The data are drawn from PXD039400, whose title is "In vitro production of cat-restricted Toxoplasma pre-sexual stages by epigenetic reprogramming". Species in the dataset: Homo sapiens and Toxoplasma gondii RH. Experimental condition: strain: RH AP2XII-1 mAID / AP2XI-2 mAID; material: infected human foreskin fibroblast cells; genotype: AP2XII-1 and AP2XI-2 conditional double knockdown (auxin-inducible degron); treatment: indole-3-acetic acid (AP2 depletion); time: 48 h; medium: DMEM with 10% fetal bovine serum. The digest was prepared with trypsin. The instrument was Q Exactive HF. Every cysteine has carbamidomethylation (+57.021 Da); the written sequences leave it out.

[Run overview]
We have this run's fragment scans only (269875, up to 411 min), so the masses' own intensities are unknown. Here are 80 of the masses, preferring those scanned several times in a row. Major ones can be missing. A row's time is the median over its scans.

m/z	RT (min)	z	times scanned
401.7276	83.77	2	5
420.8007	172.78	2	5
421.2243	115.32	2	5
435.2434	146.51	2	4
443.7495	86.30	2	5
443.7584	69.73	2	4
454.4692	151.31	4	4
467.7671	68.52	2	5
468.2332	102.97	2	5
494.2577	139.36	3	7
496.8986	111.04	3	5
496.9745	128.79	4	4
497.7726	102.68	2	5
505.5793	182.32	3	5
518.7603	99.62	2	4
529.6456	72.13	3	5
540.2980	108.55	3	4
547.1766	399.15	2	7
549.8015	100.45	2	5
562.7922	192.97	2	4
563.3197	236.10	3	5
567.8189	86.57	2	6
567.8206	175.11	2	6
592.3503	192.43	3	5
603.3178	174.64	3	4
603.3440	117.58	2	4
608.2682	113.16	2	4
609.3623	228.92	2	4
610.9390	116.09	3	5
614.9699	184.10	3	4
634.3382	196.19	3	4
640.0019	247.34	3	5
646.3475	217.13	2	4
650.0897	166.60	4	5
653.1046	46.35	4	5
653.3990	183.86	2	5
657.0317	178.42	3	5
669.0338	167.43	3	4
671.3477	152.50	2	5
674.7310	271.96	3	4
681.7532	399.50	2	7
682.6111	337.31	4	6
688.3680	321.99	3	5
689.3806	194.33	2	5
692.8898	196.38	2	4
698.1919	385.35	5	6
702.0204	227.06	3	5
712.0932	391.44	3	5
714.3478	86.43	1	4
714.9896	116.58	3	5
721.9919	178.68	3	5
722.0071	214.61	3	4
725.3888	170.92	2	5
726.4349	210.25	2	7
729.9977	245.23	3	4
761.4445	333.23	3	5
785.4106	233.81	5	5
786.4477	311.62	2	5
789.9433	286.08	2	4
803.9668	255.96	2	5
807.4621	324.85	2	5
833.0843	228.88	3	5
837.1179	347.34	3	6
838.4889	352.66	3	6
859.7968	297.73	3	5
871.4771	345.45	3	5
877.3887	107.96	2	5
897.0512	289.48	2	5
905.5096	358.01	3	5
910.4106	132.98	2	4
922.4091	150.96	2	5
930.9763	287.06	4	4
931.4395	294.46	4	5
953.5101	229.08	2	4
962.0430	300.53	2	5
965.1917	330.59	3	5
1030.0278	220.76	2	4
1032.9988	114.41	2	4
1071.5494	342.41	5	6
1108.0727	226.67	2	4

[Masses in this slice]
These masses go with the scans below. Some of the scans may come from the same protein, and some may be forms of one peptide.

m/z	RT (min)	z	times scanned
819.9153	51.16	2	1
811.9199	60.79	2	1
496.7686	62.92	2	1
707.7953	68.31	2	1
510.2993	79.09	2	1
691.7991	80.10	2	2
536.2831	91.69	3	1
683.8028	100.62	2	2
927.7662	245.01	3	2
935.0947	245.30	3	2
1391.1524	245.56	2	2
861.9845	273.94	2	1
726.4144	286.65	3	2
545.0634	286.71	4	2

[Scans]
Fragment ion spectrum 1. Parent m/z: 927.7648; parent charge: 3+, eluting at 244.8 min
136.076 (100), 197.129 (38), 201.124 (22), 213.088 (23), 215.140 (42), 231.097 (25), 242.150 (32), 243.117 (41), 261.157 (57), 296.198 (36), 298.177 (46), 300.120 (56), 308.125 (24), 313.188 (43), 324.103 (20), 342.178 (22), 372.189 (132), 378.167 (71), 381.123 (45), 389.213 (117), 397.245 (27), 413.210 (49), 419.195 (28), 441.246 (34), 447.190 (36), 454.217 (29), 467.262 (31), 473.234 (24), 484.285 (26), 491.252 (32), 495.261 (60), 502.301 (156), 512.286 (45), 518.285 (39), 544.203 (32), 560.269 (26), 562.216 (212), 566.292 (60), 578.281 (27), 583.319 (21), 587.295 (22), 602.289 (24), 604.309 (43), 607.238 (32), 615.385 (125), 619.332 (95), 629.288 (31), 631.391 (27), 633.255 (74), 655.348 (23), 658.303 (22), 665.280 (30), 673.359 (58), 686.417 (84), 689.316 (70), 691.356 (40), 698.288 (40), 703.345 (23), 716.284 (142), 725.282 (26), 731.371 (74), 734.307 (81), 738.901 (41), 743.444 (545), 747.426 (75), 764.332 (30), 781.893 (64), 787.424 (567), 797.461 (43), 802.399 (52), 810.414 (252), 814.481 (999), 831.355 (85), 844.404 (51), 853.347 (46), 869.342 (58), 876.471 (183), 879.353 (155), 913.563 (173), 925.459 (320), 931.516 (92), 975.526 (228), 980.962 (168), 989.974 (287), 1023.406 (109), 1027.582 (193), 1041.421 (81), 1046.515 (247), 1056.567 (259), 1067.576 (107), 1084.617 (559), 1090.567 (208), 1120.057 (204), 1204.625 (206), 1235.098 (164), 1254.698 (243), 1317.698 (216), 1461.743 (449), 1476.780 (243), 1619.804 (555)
Assignments: 136.076 is imm Y, 242.150 is internal GAL, 261.157 is y2, 300.120 is internal PSD, 308.125 is b3, 313.188 is internal AGAL, 342.178 is internal GLGN, 372.189 is y3-NH3, 381.123 is internal CYG, 389.213 is y3, 447.190 is internal PSDF, 502.301 is y4, 562.216 is internal PSDFD, 607.238 is b6, 615.385 is y5, 633.255 is internal PSDFDA, 686.417 is y6, 743.444 is y7, 797.461 is y8-NH3, 814.481 is y8, 869.342 is b8, 1023.406 is b10-H2O, 1041.421 is b10, 1084.617 is y11
Top hit: SGYPSDFDATYCYGLGNVAGALIQNK
Confidence: confident, 99%
Likely co-fragmented peptide: ITVTEFIETEGTGSLNDVEKTELEK [z=3] - 215.140 is b2, 518.285 is y4, 619.332 is y5, 747.426 is y6, 876.471 is y7, 1090.567 is y9, 1317.698 is y11, 1461.743 is y13

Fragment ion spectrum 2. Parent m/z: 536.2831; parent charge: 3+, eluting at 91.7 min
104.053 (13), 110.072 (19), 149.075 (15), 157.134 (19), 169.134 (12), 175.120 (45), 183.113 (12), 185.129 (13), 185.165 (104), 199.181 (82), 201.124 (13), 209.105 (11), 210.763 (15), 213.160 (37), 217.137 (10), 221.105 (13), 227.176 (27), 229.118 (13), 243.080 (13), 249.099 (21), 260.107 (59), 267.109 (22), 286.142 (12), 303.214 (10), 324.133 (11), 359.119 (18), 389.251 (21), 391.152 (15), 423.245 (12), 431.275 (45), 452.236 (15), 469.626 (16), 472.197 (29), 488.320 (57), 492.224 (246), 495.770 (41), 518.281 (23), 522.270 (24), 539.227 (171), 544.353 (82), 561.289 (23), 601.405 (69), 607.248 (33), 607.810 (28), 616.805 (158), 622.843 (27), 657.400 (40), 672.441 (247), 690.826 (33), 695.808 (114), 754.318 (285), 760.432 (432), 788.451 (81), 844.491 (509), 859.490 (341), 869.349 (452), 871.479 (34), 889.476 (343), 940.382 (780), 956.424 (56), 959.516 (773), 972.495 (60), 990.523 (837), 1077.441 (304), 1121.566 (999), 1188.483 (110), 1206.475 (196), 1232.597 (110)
Assignments: 104.053 is imm M, 175.120 is y1, 199.181 is a2, 227.176 is b2, 303.214 is y2, 431.275 is y3, 495.770 is y8++, 544.353 is y4, 561.289 is y9++, 616.805 is y10-NH3++, 760.432 is y6, 889.476 is y7, 990.523 is y8, 1121.566 is y9, 1232.597 is y10-NH3
Top hit: LLMQMTESELQKR
Confidence: confident, 99%
Likely co-fragmented peptide: IDGDALVTLR [z=2] - 229.118 is b2, 286.142 is b3, 389.251 is y3, 488.320 is y4, 601.405 is y5, 672.441 is y6, 844.491 is y8, 959.516 is y9

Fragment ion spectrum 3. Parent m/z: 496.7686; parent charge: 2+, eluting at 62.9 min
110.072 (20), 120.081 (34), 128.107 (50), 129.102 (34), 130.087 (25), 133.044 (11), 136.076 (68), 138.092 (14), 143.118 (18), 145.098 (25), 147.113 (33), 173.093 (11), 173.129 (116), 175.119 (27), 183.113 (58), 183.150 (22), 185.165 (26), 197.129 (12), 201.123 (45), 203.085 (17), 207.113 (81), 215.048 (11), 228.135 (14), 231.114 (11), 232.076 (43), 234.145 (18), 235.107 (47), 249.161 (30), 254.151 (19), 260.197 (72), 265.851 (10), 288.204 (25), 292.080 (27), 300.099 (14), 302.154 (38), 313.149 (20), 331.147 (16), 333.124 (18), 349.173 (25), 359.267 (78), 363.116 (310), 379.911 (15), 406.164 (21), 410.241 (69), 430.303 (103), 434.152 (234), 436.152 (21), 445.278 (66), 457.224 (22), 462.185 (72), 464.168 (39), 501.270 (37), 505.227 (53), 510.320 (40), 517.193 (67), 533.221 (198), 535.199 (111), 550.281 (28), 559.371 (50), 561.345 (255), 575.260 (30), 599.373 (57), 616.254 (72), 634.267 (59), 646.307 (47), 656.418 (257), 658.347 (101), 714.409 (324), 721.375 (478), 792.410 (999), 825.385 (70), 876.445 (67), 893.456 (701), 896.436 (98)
Assignments: 129.102 is y1-H2O, 130.087 is y1-NH3, 133.044 is imm C(cam), 145.098 is internal TA-CO, 147.113 is y1, 173.093 is internal TA, 173.129 is a2, 183.113 is b2-H2O, 201.123 is b2, 203.085 is internal MA, 232.076 is internal AC, 254.151 is b3-H2O, 260.197 is y2, 292.080 is internal CM, 302.154 is internal MAV, 333.124 is internal TAC, 359.267 is y3, 363.116 is internal ACM, 430.303 is y4, 434.152 is internal ACMA, 462.185 is internal CMAV, 561.345 is y5, 616.254 is b6-H2O, 634.267 is b6, 721.375 is y6, 792.410 is y7, 876.445 is y8-NH3, 893.456 is y8
Top hit: VTACMAVLK
Confidence: confident, 99%

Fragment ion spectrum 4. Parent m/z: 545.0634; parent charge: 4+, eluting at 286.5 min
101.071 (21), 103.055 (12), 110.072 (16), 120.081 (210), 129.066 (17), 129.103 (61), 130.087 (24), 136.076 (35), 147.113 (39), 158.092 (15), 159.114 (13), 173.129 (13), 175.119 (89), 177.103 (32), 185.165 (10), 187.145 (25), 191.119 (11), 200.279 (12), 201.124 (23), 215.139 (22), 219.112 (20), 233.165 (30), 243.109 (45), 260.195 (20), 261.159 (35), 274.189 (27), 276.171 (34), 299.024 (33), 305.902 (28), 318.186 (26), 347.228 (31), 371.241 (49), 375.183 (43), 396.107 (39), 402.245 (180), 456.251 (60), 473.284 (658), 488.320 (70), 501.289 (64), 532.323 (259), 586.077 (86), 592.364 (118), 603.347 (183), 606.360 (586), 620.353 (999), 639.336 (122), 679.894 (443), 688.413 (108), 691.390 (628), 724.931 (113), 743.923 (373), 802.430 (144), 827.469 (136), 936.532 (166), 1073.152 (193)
Assignments: 101.071 is imm Q, 120.081 is imm F, 158.092 is y1-NH3, 175.119 is y1, 191.119 is internal AF-CO, 219.112 is internal AF, 233.165 is internal FL-CO, 261.159 is internal FL, 274.189 is y2, 276.171 is b2, 371.241 is b3-H2O, 402.245 is y3, 456.251 is y4-NH3, 473.284 is y4, 488.320 is b4, 501.289 is b8++, 603.347 is b5, 606.360 is b10++, 620.353 is y5, 679.894 is b11++, 691.390 is y6, 743.923 is b12++, 802.430 is y7-NH3, 827.469 is b7-H2O
Top hit: KFLVDIERPLFQAFAQVR
Confidence: confident, 99%

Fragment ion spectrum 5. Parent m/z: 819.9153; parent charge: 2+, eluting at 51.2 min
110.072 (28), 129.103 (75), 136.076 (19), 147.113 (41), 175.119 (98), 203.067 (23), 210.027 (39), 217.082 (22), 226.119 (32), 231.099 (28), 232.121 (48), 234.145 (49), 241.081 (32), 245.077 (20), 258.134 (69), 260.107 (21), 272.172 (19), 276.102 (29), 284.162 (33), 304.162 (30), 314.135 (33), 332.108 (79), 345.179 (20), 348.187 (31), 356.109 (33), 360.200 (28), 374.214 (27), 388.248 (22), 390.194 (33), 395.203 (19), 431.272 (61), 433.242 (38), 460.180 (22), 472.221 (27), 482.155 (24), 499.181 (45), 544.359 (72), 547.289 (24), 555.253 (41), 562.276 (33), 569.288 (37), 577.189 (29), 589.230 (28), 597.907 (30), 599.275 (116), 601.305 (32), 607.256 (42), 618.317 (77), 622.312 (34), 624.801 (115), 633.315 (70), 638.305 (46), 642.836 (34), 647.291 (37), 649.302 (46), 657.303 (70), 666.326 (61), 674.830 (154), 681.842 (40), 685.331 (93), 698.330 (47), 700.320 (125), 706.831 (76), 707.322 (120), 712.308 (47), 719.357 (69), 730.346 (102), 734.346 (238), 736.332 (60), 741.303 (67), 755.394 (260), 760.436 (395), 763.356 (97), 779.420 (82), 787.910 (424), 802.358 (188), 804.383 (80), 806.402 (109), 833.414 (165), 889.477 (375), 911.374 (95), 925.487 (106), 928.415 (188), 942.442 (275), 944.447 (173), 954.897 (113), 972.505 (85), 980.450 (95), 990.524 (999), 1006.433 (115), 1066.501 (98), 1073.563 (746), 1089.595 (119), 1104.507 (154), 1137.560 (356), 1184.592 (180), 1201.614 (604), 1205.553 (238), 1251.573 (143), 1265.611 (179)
Compared with scan 2, the neutral mass is about 31.99 Da heavier. Recurring here: scan 2's y1, y3, y4, y6, y7 and y8.
Assignments: 175.119 is y1, 374.214 is b3, 431.272 is y3, 544.359 is y4, 569.288 is y9++, 624.801 is y10-NH3++, 633.315 is y10++, 649.302 is b5, 674.830 is y11-CH4SO++, 706.831 is y11++, 760.436 is y6, 889.477 is y7, 972.505 is y8-H2O, 990.524 is y8, 1073.563 is y9-CH4SO, 1137.560 is y9, 1201.614 is y10-CH4SO, 1265.611 is y10
Top hit: LLM(ox)QM(ox)TESELQKR
Confidence: confident, 99%

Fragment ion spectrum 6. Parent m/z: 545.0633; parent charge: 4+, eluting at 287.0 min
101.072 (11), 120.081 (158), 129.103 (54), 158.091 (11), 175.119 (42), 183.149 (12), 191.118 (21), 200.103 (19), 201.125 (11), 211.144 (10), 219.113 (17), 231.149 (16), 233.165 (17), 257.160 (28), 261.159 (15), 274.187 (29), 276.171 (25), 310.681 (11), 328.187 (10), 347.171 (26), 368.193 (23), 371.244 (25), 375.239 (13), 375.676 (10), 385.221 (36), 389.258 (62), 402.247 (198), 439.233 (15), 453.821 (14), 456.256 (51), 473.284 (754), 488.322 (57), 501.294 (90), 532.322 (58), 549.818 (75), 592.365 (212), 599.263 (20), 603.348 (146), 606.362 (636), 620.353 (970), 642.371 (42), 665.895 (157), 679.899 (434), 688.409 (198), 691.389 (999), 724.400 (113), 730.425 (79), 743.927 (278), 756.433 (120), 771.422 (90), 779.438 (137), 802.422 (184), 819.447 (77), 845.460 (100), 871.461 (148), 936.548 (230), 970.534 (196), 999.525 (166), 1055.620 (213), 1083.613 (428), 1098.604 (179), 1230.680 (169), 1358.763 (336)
Same precursor as scan 4. Recurring here: that scan's b11++, b12++, y1, y2, y3, y4, y5 and y6.
Assignments: 101.072 is imm Q, 120.081 is imm F, 158.091 is y1-NH3, 175.119 is y1, 183.149 is internal PL-CO, 191.118 is internal AF-CO, 200.103 is internal QA, 211.144 is internal PL, 219.113 is internal AF, 233.165 is internal FL-CO, 257.160 is y2-NH3, 261.159 is internal FL, 274.187 is y2, 276.171 is b2, 310.681 is y5++, 328.187 is internal LVD, 347.171 is internal FQA, 371.244 is b3-H2O, 385.221 is y3-NH3, 389.258 is b3, 402.247 is y3, 456.256 is y4-NH3, 473.284 is y4, 488.322 is b4, 501.294 is b8++, 549.818 is b9++, 603.348 is b5, 606.362 is b10++, 620.353 is y5, 679.899 is b11++, 691.389 is y6, 743.927 is b12++, 779.438 is b13++, 802.422 is y7-NH3, 819.447 is y7
Top hit: KFLVDIERPLFQAFAQVR
Confidence: confident, 99%

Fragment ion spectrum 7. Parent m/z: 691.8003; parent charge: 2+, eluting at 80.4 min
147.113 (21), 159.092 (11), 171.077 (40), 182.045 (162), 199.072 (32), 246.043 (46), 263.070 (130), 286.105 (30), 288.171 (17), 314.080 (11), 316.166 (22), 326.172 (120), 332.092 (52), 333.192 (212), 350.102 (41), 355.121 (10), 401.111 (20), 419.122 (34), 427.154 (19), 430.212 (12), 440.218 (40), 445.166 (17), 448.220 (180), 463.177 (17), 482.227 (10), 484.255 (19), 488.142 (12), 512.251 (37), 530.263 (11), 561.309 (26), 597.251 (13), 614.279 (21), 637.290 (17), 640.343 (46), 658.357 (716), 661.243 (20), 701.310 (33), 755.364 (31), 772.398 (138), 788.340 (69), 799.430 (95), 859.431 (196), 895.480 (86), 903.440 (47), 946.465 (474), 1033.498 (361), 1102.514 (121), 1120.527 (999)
Assignments: 147.113 is y1, 159.092 is imm W, 199.072 is b2-CH4SO, 263.070 is b2, 286.105 is b3-CH4SO, 316.166 is y2-NH3, 326.172 is internal PLD, 332.092 is b3-H2O, 333.192 is y2, 350.102 is b3, 419.122 is b4-H2O, 430.212 is y3-H2O, 440.218 is internal NPLD, 448.220 is y3, 512.251 is internal PLDW, 561.309 is y4, 640.343 is y5-H2O, 658.357 is y5, 661.243 is b7-CH4SO, 772.398 is y6, 859.431 is y7, 946.465 is y8, 1033.498 is y9, 1102.514 is y10-H2O, 1120.527 is y10
Top hit: DM(ox)SSSSNPLDWK
Confidence: confident, 99%

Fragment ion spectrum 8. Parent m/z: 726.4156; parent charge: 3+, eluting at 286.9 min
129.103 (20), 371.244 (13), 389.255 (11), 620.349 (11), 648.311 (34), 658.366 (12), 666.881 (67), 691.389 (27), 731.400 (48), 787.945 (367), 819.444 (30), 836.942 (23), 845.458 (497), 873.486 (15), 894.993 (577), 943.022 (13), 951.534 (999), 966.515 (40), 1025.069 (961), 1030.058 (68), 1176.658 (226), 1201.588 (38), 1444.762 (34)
Same neutral mass as scan 6, at another charge and at about the same time. Recurring here: scan 6's b3, y5, y6 and y7.
Assignments: 371.244 is b3-H2O, 389.255 is b3, 620.349 is y5, 658.366 is y11-NH3++, 666.881 is y11++, 691.389 is y6, 731.400 is y12++, 787.945 is y13++, 819.444 is y7, 836.942 is y14-NH3++, 845.458 is y14++, 894.993 is y15++, 943.022 is y16-NH3++, 951.534 is y16++, 966.515 is y8, 1025.069 is y17++, 1176.658 is y10, 1444.762 is y12-NH3
Top hit: KFLVDIERPLFQAFAQVR
Confidence: confident, 99%

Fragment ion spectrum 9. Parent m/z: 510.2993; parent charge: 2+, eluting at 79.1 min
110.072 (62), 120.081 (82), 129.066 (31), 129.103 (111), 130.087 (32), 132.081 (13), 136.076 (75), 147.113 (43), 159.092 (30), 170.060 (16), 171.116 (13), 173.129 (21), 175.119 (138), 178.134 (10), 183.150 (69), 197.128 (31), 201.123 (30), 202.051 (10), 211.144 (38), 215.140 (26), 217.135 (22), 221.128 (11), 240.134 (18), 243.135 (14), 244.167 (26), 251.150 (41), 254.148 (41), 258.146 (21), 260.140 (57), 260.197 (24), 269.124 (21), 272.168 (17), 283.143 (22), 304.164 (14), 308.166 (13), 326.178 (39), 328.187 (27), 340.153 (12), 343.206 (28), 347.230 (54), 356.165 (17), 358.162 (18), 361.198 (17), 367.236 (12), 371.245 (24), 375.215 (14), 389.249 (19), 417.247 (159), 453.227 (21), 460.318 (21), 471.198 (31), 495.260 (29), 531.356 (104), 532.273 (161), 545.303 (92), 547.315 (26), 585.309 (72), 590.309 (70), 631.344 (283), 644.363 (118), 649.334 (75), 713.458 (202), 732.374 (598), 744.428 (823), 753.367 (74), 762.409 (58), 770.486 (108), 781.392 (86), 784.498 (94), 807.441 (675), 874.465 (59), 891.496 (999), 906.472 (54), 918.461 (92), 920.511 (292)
Assignments: 120.081 is imm F, 175.119 is y1, 304.164 is y2, 328.187 is internal LVD, 340.153 is internal DIE-H2O, 358.162 is internal DIE, 371.245 is b3-H2O, 417.247 is y3, 532.273 is y4, 631.344 is y5, 744.428 is y6, 874.465 is y7-NH3, 891.496 is y7
Top hit: KFLVDIER
Confidence: confident, 99%

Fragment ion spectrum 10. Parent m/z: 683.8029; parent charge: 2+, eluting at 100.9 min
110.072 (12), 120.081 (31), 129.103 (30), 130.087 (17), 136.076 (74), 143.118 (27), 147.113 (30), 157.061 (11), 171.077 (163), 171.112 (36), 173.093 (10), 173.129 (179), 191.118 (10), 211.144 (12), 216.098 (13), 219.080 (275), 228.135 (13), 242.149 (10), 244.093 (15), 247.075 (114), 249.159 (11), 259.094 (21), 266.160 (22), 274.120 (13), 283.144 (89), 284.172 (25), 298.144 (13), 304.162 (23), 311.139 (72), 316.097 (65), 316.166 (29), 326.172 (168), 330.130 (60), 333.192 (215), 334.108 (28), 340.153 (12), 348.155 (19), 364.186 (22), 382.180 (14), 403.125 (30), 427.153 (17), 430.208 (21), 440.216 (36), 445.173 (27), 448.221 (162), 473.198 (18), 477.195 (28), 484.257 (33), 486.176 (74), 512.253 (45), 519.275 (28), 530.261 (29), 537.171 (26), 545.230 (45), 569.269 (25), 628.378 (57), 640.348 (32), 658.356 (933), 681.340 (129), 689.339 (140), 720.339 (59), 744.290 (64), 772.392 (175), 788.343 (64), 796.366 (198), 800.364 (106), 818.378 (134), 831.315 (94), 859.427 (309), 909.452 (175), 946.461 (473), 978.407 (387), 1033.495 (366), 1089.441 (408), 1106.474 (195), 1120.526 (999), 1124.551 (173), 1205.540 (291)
Against scan 7, the neutral mass is about 15.99 Da lighter. Recurring here: that scan's y2, y3, y5, y6, y7, y8, y9 and y10. Moved by the same mass: scan 7's b2 to 247.075, b3 to 334.108.
Assignments: 129.103 is y1-H2O, 130.087 is y1-NH3, 147.113 is y1, 211.144 is internal PL, 219.080 is a2, 247.075 is b2, 316.097 is b3-H2O, 316.166 is y2-NH3, 326.172 is internal PLD, 333.192 is y2, 334.108 is b3, 403.125 is b4-H2O, 430.208 is y3-H2O, 440.216 is internal NPLD, 448.221 is y3, 512.253 is internal PLDW, 640.348 is y5-H2O, 658.356 is y5, 772.392 is y6, 859.427 is y7, 946.461 is y8, 1033.495 is y9, 1120.526 is y10
Top hit: DMSSSSNPLDWK
Confidence: confident, 99%
Likely co-fragmented peptide: TVYFAEEVQCEGNSFHK [z=3] - 284.172 is y2, 364.186 is b3, 689.339 is y6, 818.378 is y7, 978.407 is y8, 1106.474 is y9, 1205.540 is y10

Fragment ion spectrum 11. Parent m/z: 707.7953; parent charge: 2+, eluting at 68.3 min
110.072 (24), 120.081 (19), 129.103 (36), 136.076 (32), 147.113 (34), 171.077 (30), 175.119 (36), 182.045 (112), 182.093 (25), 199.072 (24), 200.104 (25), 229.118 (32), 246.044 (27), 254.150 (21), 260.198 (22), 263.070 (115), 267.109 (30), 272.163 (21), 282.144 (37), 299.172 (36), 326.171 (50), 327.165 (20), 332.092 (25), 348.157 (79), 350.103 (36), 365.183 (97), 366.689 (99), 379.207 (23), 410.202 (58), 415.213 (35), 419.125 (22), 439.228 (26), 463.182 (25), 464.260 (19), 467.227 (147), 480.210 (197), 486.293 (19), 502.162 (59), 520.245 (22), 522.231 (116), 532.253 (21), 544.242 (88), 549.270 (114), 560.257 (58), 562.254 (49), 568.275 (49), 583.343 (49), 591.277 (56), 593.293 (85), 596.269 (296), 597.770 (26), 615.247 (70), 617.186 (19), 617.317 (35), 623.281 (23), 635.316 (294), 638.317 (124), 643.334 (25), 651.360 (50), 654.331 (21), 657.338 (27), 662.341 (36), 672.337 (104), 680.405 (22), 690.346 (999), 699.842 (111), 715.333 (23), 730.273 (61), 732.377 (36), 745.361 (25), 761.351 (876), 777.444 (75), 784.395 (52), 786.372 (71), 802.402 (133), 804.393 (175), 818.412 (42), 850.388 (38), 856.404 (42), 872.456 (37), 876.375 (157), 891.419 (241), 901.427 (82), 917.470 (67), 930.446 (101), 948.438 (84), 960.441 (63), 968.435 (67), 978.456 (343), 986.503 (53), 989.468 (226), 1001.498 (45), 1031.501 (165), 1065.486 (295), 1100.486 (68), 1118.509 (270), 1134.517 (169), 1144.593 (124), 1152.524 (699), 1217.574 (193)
Against scan 7, this peptide measures about 31.99 Da heavier. The peaks in common include that scan's b2, b3 and y1. Shifted by that mass: that scan's y2 to 365.183, y3 to 480.210, y4 to 593.293, y5 to 690.346, y6 to 804.393.
Assignments: 129.103 is y1-H2O, 147.113 is y1, 199.072 is b2-CH4SO, 263.070 is b2, 326.171 is internal PLD, 332.092 is b3-H2O, 348.157 is y2-NH3, 350.103 is b3, 365.183 is y2, 419.125 is b4-H2O, 463.182 is y3-NH3, 480.210 is y3, 544.242 is internal PLDW(diox), 593.293 is y4, 672.337 is y5-H2O, 690.346 is y5, 804.393 is y6, 891.419 is y7, 960.441 is y8-H2O, 978.456 is y8, 1065.486 is y9, 1134.517 is y10-H2O, 1152.524 is y10
Top hit: DM(ox)SSSSNPLDW(diox)K
Confidence: fairly confident, 90%

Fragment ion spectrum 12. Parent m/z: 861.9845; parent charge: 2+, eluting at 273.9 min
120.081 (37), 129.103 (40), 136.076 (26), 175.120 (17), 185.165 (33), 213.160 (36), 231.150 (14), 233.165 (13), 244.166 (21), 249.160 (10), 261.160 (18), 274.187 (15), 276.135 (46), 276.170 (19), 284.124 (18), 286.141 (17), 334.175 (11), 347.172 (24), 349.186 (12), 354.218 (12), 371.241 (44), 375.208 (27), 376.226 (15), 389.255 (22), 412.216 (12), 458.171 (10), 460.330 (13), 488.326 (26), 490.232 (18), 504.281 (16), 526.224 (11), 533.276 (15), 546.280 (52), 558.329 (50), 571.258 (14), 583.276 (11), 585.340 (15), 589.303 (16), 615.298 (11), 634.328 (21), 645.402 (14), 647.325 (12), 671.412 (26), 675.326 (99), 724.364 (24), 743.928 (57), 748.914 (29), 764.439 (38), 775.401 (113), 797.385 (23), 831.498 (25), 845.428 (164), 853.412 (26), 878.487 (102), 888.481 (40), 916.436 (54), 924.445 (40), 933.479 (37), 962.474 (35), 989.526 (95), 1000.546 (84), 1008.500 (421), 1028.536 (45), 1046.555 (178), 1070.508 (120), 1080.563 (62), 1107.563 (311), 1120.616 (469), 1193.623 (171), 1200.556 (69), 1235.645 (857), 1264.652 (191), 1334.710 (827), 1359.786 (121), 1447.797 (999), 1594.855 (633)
Relative to scan 6, the neutral mass is about 454.27 Da lighter. Shared peaks include that scan's b2, b3, b4 and b12++.
Assignments: 120.081 is imm F, 185.165 is internal LV-CO, 213.160 is internal LV, 233.165 is internal FL-CO, 261.160 is internal FL, 276.135 is internal FQ, 276.170 is b2, 347.172 is y3-H2O, 371.241 is b3-H2O, 389.255 is b3, 460.330 is a4, 488.326 is b4, 585.340 is b5-H2O, 743.928 is b12++, 878.487 is y7, 989.526 is y8-H2O, 1120.616 is y9, 1235.645 is y10, 1334.710 is y11, 1447.797 is y12, 1594.855 is y13
Top hit: KFLVDIERPLFQAF
Confidence: confident, 99%

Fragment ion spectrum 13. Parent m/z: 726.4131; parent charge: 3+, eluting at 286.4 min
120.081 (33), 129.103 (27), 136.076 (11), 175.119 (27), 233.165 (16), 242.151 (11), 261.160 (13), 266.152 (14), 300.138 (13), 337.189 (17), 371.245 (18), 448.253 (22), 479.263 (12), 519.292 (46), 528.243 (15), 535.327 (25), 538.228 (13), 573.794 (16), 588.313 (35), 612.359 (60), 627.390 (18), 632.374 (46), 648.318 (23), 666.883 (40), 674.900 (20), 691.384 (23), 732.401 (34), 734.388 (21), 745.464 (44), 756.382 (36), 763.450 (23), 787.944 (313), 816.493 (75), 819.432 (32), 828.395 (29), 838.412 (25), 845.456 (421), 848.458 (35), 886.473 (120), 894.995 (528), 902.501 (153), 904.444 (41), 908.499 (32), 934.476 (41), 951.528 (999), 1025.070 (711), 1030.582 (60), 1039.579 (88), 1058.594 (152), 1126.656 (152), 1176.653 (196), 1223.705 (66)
Same neutral mass as scan 6, in a different charge state. Shared peaks include that scan's y1, y6 and y7.
Assignments: 120.081 is imm F, 175.119 is y1, 233.165 is internal FL-CO, 261.160 is internal FL, 371.245 is b3-H2O, 666.883 is y11++, 691.384 is y6, 787.944 is y13++, 819.432 is y7, 845.456 is y14++, 886.473 is y15-NH3++, 894.995 is y15++, 951.528 is y16++, 1025.070 is y17++, 1176.653 is y10
Top hit: KFLVDIERPLFQAFAQVR
Confidence: confident, 99%

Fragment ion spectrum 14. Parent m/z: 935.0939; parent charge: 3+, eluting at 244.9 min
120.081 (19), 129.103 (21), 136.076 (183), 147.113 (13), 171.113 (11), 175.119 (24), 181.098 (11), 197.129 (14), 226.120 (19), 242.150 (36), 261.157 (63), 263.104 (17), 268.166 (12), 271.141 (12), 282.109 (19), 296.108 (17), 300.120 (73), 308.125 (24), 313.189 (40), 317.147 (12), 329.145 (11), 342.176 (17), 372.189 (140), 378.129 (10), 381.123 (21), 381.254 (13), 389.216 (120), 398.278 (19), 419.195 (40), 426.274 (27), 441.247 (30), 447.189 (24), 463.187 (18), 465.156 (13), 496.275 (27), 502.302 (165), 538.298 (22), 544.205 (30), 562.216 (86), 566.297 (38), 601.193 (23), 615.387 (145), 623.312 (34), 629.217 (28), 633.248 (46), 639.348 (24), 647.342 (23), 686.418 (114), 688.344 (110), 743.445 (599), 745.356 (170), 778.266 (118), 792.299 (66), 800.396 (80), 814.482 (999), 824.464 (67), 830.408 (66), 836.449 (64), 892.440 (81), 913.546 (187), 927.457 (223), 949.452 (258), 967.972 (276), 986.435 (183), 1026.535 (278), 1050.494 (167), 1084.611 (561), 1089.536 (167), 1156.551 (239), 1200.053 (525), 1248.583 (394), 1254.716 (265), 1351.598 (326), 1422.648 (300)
Relative to scan 1, this peptide measures about 21.99 Da heavier. Shared peaks include scan 1's y2, y3, y4, y5, y6, y7, y8 and y11. Moved by the same mass: scan 1's b6 to 629.217.
Assignments: 120.081 is imm F, 129.103 is y1-H2O, 136.076 is imm Y, 147.113 is y1, 171.113 is internal GL, 242.150 is internal IQ, 261.157 is y2, 263.104 is internal FD, 271.141 is internal GNV, 308.125 is b3, 313.189 is internal AGAL, 342.176 is internal GLGN, 372.189 is y3-NH3, 381.123 is internal CYG, 389.216 is y3, 426.274 is internal ALIQ, 502.302 is y4, 615.387 is y5, 629.217 is b6, 686.418 is y6, 743.445 is y7, 814.482 is y8, 913.546 is y9, 1084.611 is y11, 1156.551 is y21++, 1200.053 is y22++, 1248.583 is y23++, 1254.716 is y13
Top hit: SGYPSDFDATYCYGLGNVAGALIQNK, carrying a sodium ion in place of a proton (+21.982 Da) at an undetermined site
Confidence: fairly confident, 90%

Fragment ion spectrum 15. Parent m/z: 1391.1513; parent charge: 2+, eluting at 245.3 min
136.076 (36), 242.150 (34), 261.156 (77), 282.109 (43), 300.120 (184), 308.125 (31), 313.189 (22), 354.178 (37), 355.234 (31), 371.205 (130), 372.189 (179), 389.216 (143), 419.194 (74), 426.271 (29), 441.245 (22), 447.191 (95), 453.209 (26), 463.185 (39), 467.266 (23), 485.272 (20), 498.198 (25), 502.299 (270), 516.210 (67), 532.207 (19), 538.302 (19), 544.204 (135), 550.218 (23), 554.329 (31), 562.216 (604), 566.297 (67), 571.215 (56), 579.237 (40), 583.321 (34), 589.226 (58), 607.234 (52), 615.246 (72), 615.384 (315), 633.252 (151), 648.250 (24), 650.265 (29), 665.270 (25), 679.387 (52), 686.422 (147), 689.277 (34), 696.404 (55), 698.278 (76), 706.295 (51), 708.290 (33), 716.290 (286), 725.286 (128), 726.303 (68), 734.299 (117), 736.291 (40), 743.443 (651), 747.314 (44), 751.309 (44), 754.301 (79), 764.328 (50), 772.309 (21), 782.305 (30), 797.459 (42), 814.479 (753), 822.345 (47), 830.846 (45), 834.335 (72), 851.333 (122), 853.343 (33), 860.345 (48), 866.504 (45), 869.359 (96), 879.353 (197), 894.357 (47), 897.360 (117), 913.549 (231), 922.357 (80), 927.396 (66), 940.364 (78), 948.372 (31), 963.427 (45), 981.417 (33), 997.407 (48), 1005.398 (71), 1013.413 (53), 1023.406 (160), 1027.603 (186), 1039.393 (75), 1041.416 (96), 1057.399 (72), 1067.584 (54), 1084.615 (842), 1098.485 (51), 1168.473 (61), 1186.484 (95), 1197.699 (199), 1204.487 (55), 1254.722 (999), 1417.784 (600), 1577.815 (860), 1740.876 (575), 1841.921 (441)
The same neutral mass as scan 1, at another charge. Shared peaks include scan 1's y2, y3, y4, y5, y6, y7, y8 and y11.
Assignments: 136.076 is imm Y, 242.150 is internal IQ, 261.156 is y2, 282.109 is internal PSD-H2O, 300.120 is internal PSD, 308.125 is b3, 313.189 is internal AGAL, 355.234 is internal LIQ, 371.205 is y3-H2O, 372.189 is y3-NH3, 389.216 is y3, 426.271 is internal ALIQ, 447.191 is internal PSDF, 463.185 is internal YPSD, 485.272 is y4-NH3, 502.299 is y4, 562.216 is internal PSDFD, 589.226 is b6-H2O, 607.234 is b6, 615.384 is y5, 633.252 is internal PSDFDA, 686.422 is y6, 736.291 is b7-H2O, 743.443 is y7, 754.301 is b7, 797.459 is y8-NH3, 814.479 is y8, 913.549 is y9, 922.357 is b9-H2O, 940.364 is b9, 1023.406 is b10-H2O, 1041.416 is b10, 1067.584 is y11-NH3, 1084.615 is y11, 1197.699 is y12, 1204.487 is b11, 1254.722 is y13, 1417.784 is y14, 1577.815 is y15, 1740.876 is y16, 1841.921 is y17
Top hit: SGYPSDFDATYCYGLGNVAGALIQNK
Confidence: confident, 99%

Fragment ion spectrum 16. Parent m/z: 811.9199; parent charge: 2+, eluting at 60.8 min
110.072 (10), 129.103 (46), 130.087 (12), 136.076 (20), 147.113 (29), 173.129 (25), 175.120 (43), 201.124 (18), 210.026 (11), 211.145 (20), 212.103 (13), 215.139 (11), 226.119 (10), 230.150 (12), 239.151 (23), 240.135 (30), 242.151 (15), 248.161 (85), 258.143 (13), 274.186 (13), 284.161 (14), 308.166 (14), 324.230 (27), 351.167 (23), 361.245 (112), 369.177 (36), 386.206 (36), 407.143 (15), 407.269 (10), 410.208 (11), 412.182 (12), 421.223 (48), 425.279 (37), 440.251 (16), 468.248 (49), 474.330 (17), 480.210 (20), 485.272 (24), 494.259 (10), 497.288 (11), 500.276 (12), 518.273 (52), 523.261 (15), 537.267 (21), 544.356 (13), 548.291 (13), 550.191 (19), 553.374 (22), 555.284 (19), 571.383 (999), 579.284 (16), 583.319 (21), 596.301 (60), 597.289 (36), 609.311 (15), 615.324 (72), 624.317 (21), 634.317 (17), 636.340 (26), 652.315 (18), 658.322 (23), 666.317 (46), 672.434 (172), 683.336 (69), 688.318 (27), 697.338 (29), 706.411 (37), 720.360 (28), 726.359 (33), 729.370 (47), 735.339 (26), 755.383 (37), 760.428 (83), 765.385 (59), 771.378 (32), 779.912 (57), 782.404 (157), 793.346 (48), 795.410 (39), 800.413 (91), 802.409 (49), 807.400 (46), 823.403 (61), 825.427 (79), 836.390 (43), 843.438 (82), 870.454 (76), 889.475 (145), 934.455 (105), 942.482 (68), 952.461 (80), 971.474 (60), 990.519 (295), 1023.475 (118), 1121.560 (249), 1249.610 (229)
Compared with scan 5, the neutral mass is about 15.99 Da lighter. Shared peaks include that scan's y1, y4, y6, y7 and y8. Moved by the same mass: that scan's y9 to 1121.560, y10 to 1249.610.
Assignments: 175.120 is y1, 407.143 is internal M(ox)QM, 544.356 is y4, 755.383 is y12++, 760.428 is y6, 779.912 is precursor-CH4SO++, 889.475 is y7, 990.519 is y8, 1121.560 is y9, 1249.610 is y10
Top hit: LLM(ox)QMTESELQKR
Confidence: confident, 99%

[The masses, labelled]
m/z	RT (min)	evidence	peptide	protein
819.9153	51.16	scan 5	LLM(ox)QM(ox)TESELQKR	Pyrophosphate--fructose 6-phosphate 1-phosphotransferase (B9Q857)
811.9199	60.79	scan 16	LLM(ox)QMTESELQKR	Pyrophosphate--fructose 6-phosphate 1-phosphotransferase (B9Q857)
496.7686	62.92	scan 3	VTACMAVLK	Pyrophosphate--fructose 6-phosphate 1-phosphotransferase (B9Q857)
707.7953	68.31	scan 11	DM(ox)SSSSNPLDW(diox)K	Pyrophosphate--fructose 6-phosphate 1-phosphotransferase (B9Q857)
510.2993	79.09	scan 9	KFLVDIER	Pyrophosphate--fructose 6-phosphate 1-phosphotransferase (B9Q857)
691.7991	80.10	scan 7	DM(ox)SSSSNPLDWK	Pyrophosphate--fructose 6-phosphate 1-phosphotransferase (B9Q857)
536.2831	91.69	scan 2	LLMQMTESELQKR	Pyrophosphate--fructose 6-phosphate 1-phosphotransferase (B9Q857)
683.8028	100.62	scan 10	DMSSSSNPLDWK	Pyrophosphate--fructose 6-phosphate 1-phosphotransferase (B9Q857)
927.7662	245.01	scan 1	SGYPSDFDATYCYGLGNVAGALIQNK	Pyrophosphate--fructose 6-phosphate 1-phosphotransferase (B9Q857)
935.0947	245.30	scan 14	SGYPSDFDATYCYGLGNVAGALIQNK with a sodium ion in place of a proton (+21.982 Da); the site is not settled	Pyrophosphate--fructose 6-phosphate 1-phosphotransferase (B9Q857)
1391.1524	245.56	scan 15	SGYPSDFDATYCYGLGNVAGALIQNK	Pyrophosphate--fructose 6-phosphate 1-phosphotransferase (B9Q857)
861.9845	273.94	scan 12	KFLVDIERPLFQAF	Pyrophosphate--fructose 6-phosphate 1-phosphotransferase (B9Q857)
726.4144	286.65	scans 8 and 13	KFLVDIERPLFQAFAQVR	Pyrophosphate--fructose 6-phosphate 1-phosphotransferase (B9Q857)
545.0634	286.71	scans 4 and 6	KFLVDIERPLFQAFAQVR	Pyrophosphate--fructose 6-phosphate 1-phosphotransferase (B9Q857)

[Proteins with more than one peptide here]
- Scans 1, 2, 3, 4, 5, 6, 7, 8, 9, 10, 11, 12, 13, 14, 15 and 16: 7 peptides of Pyrophosphate--fructose 6-phosphate 1-phosphotransferase (BN1205_067980, B9Q857, Toxoplasma gondii). These scans cover residues 439-451, 470-516 and 542-559 of its 1225 residues.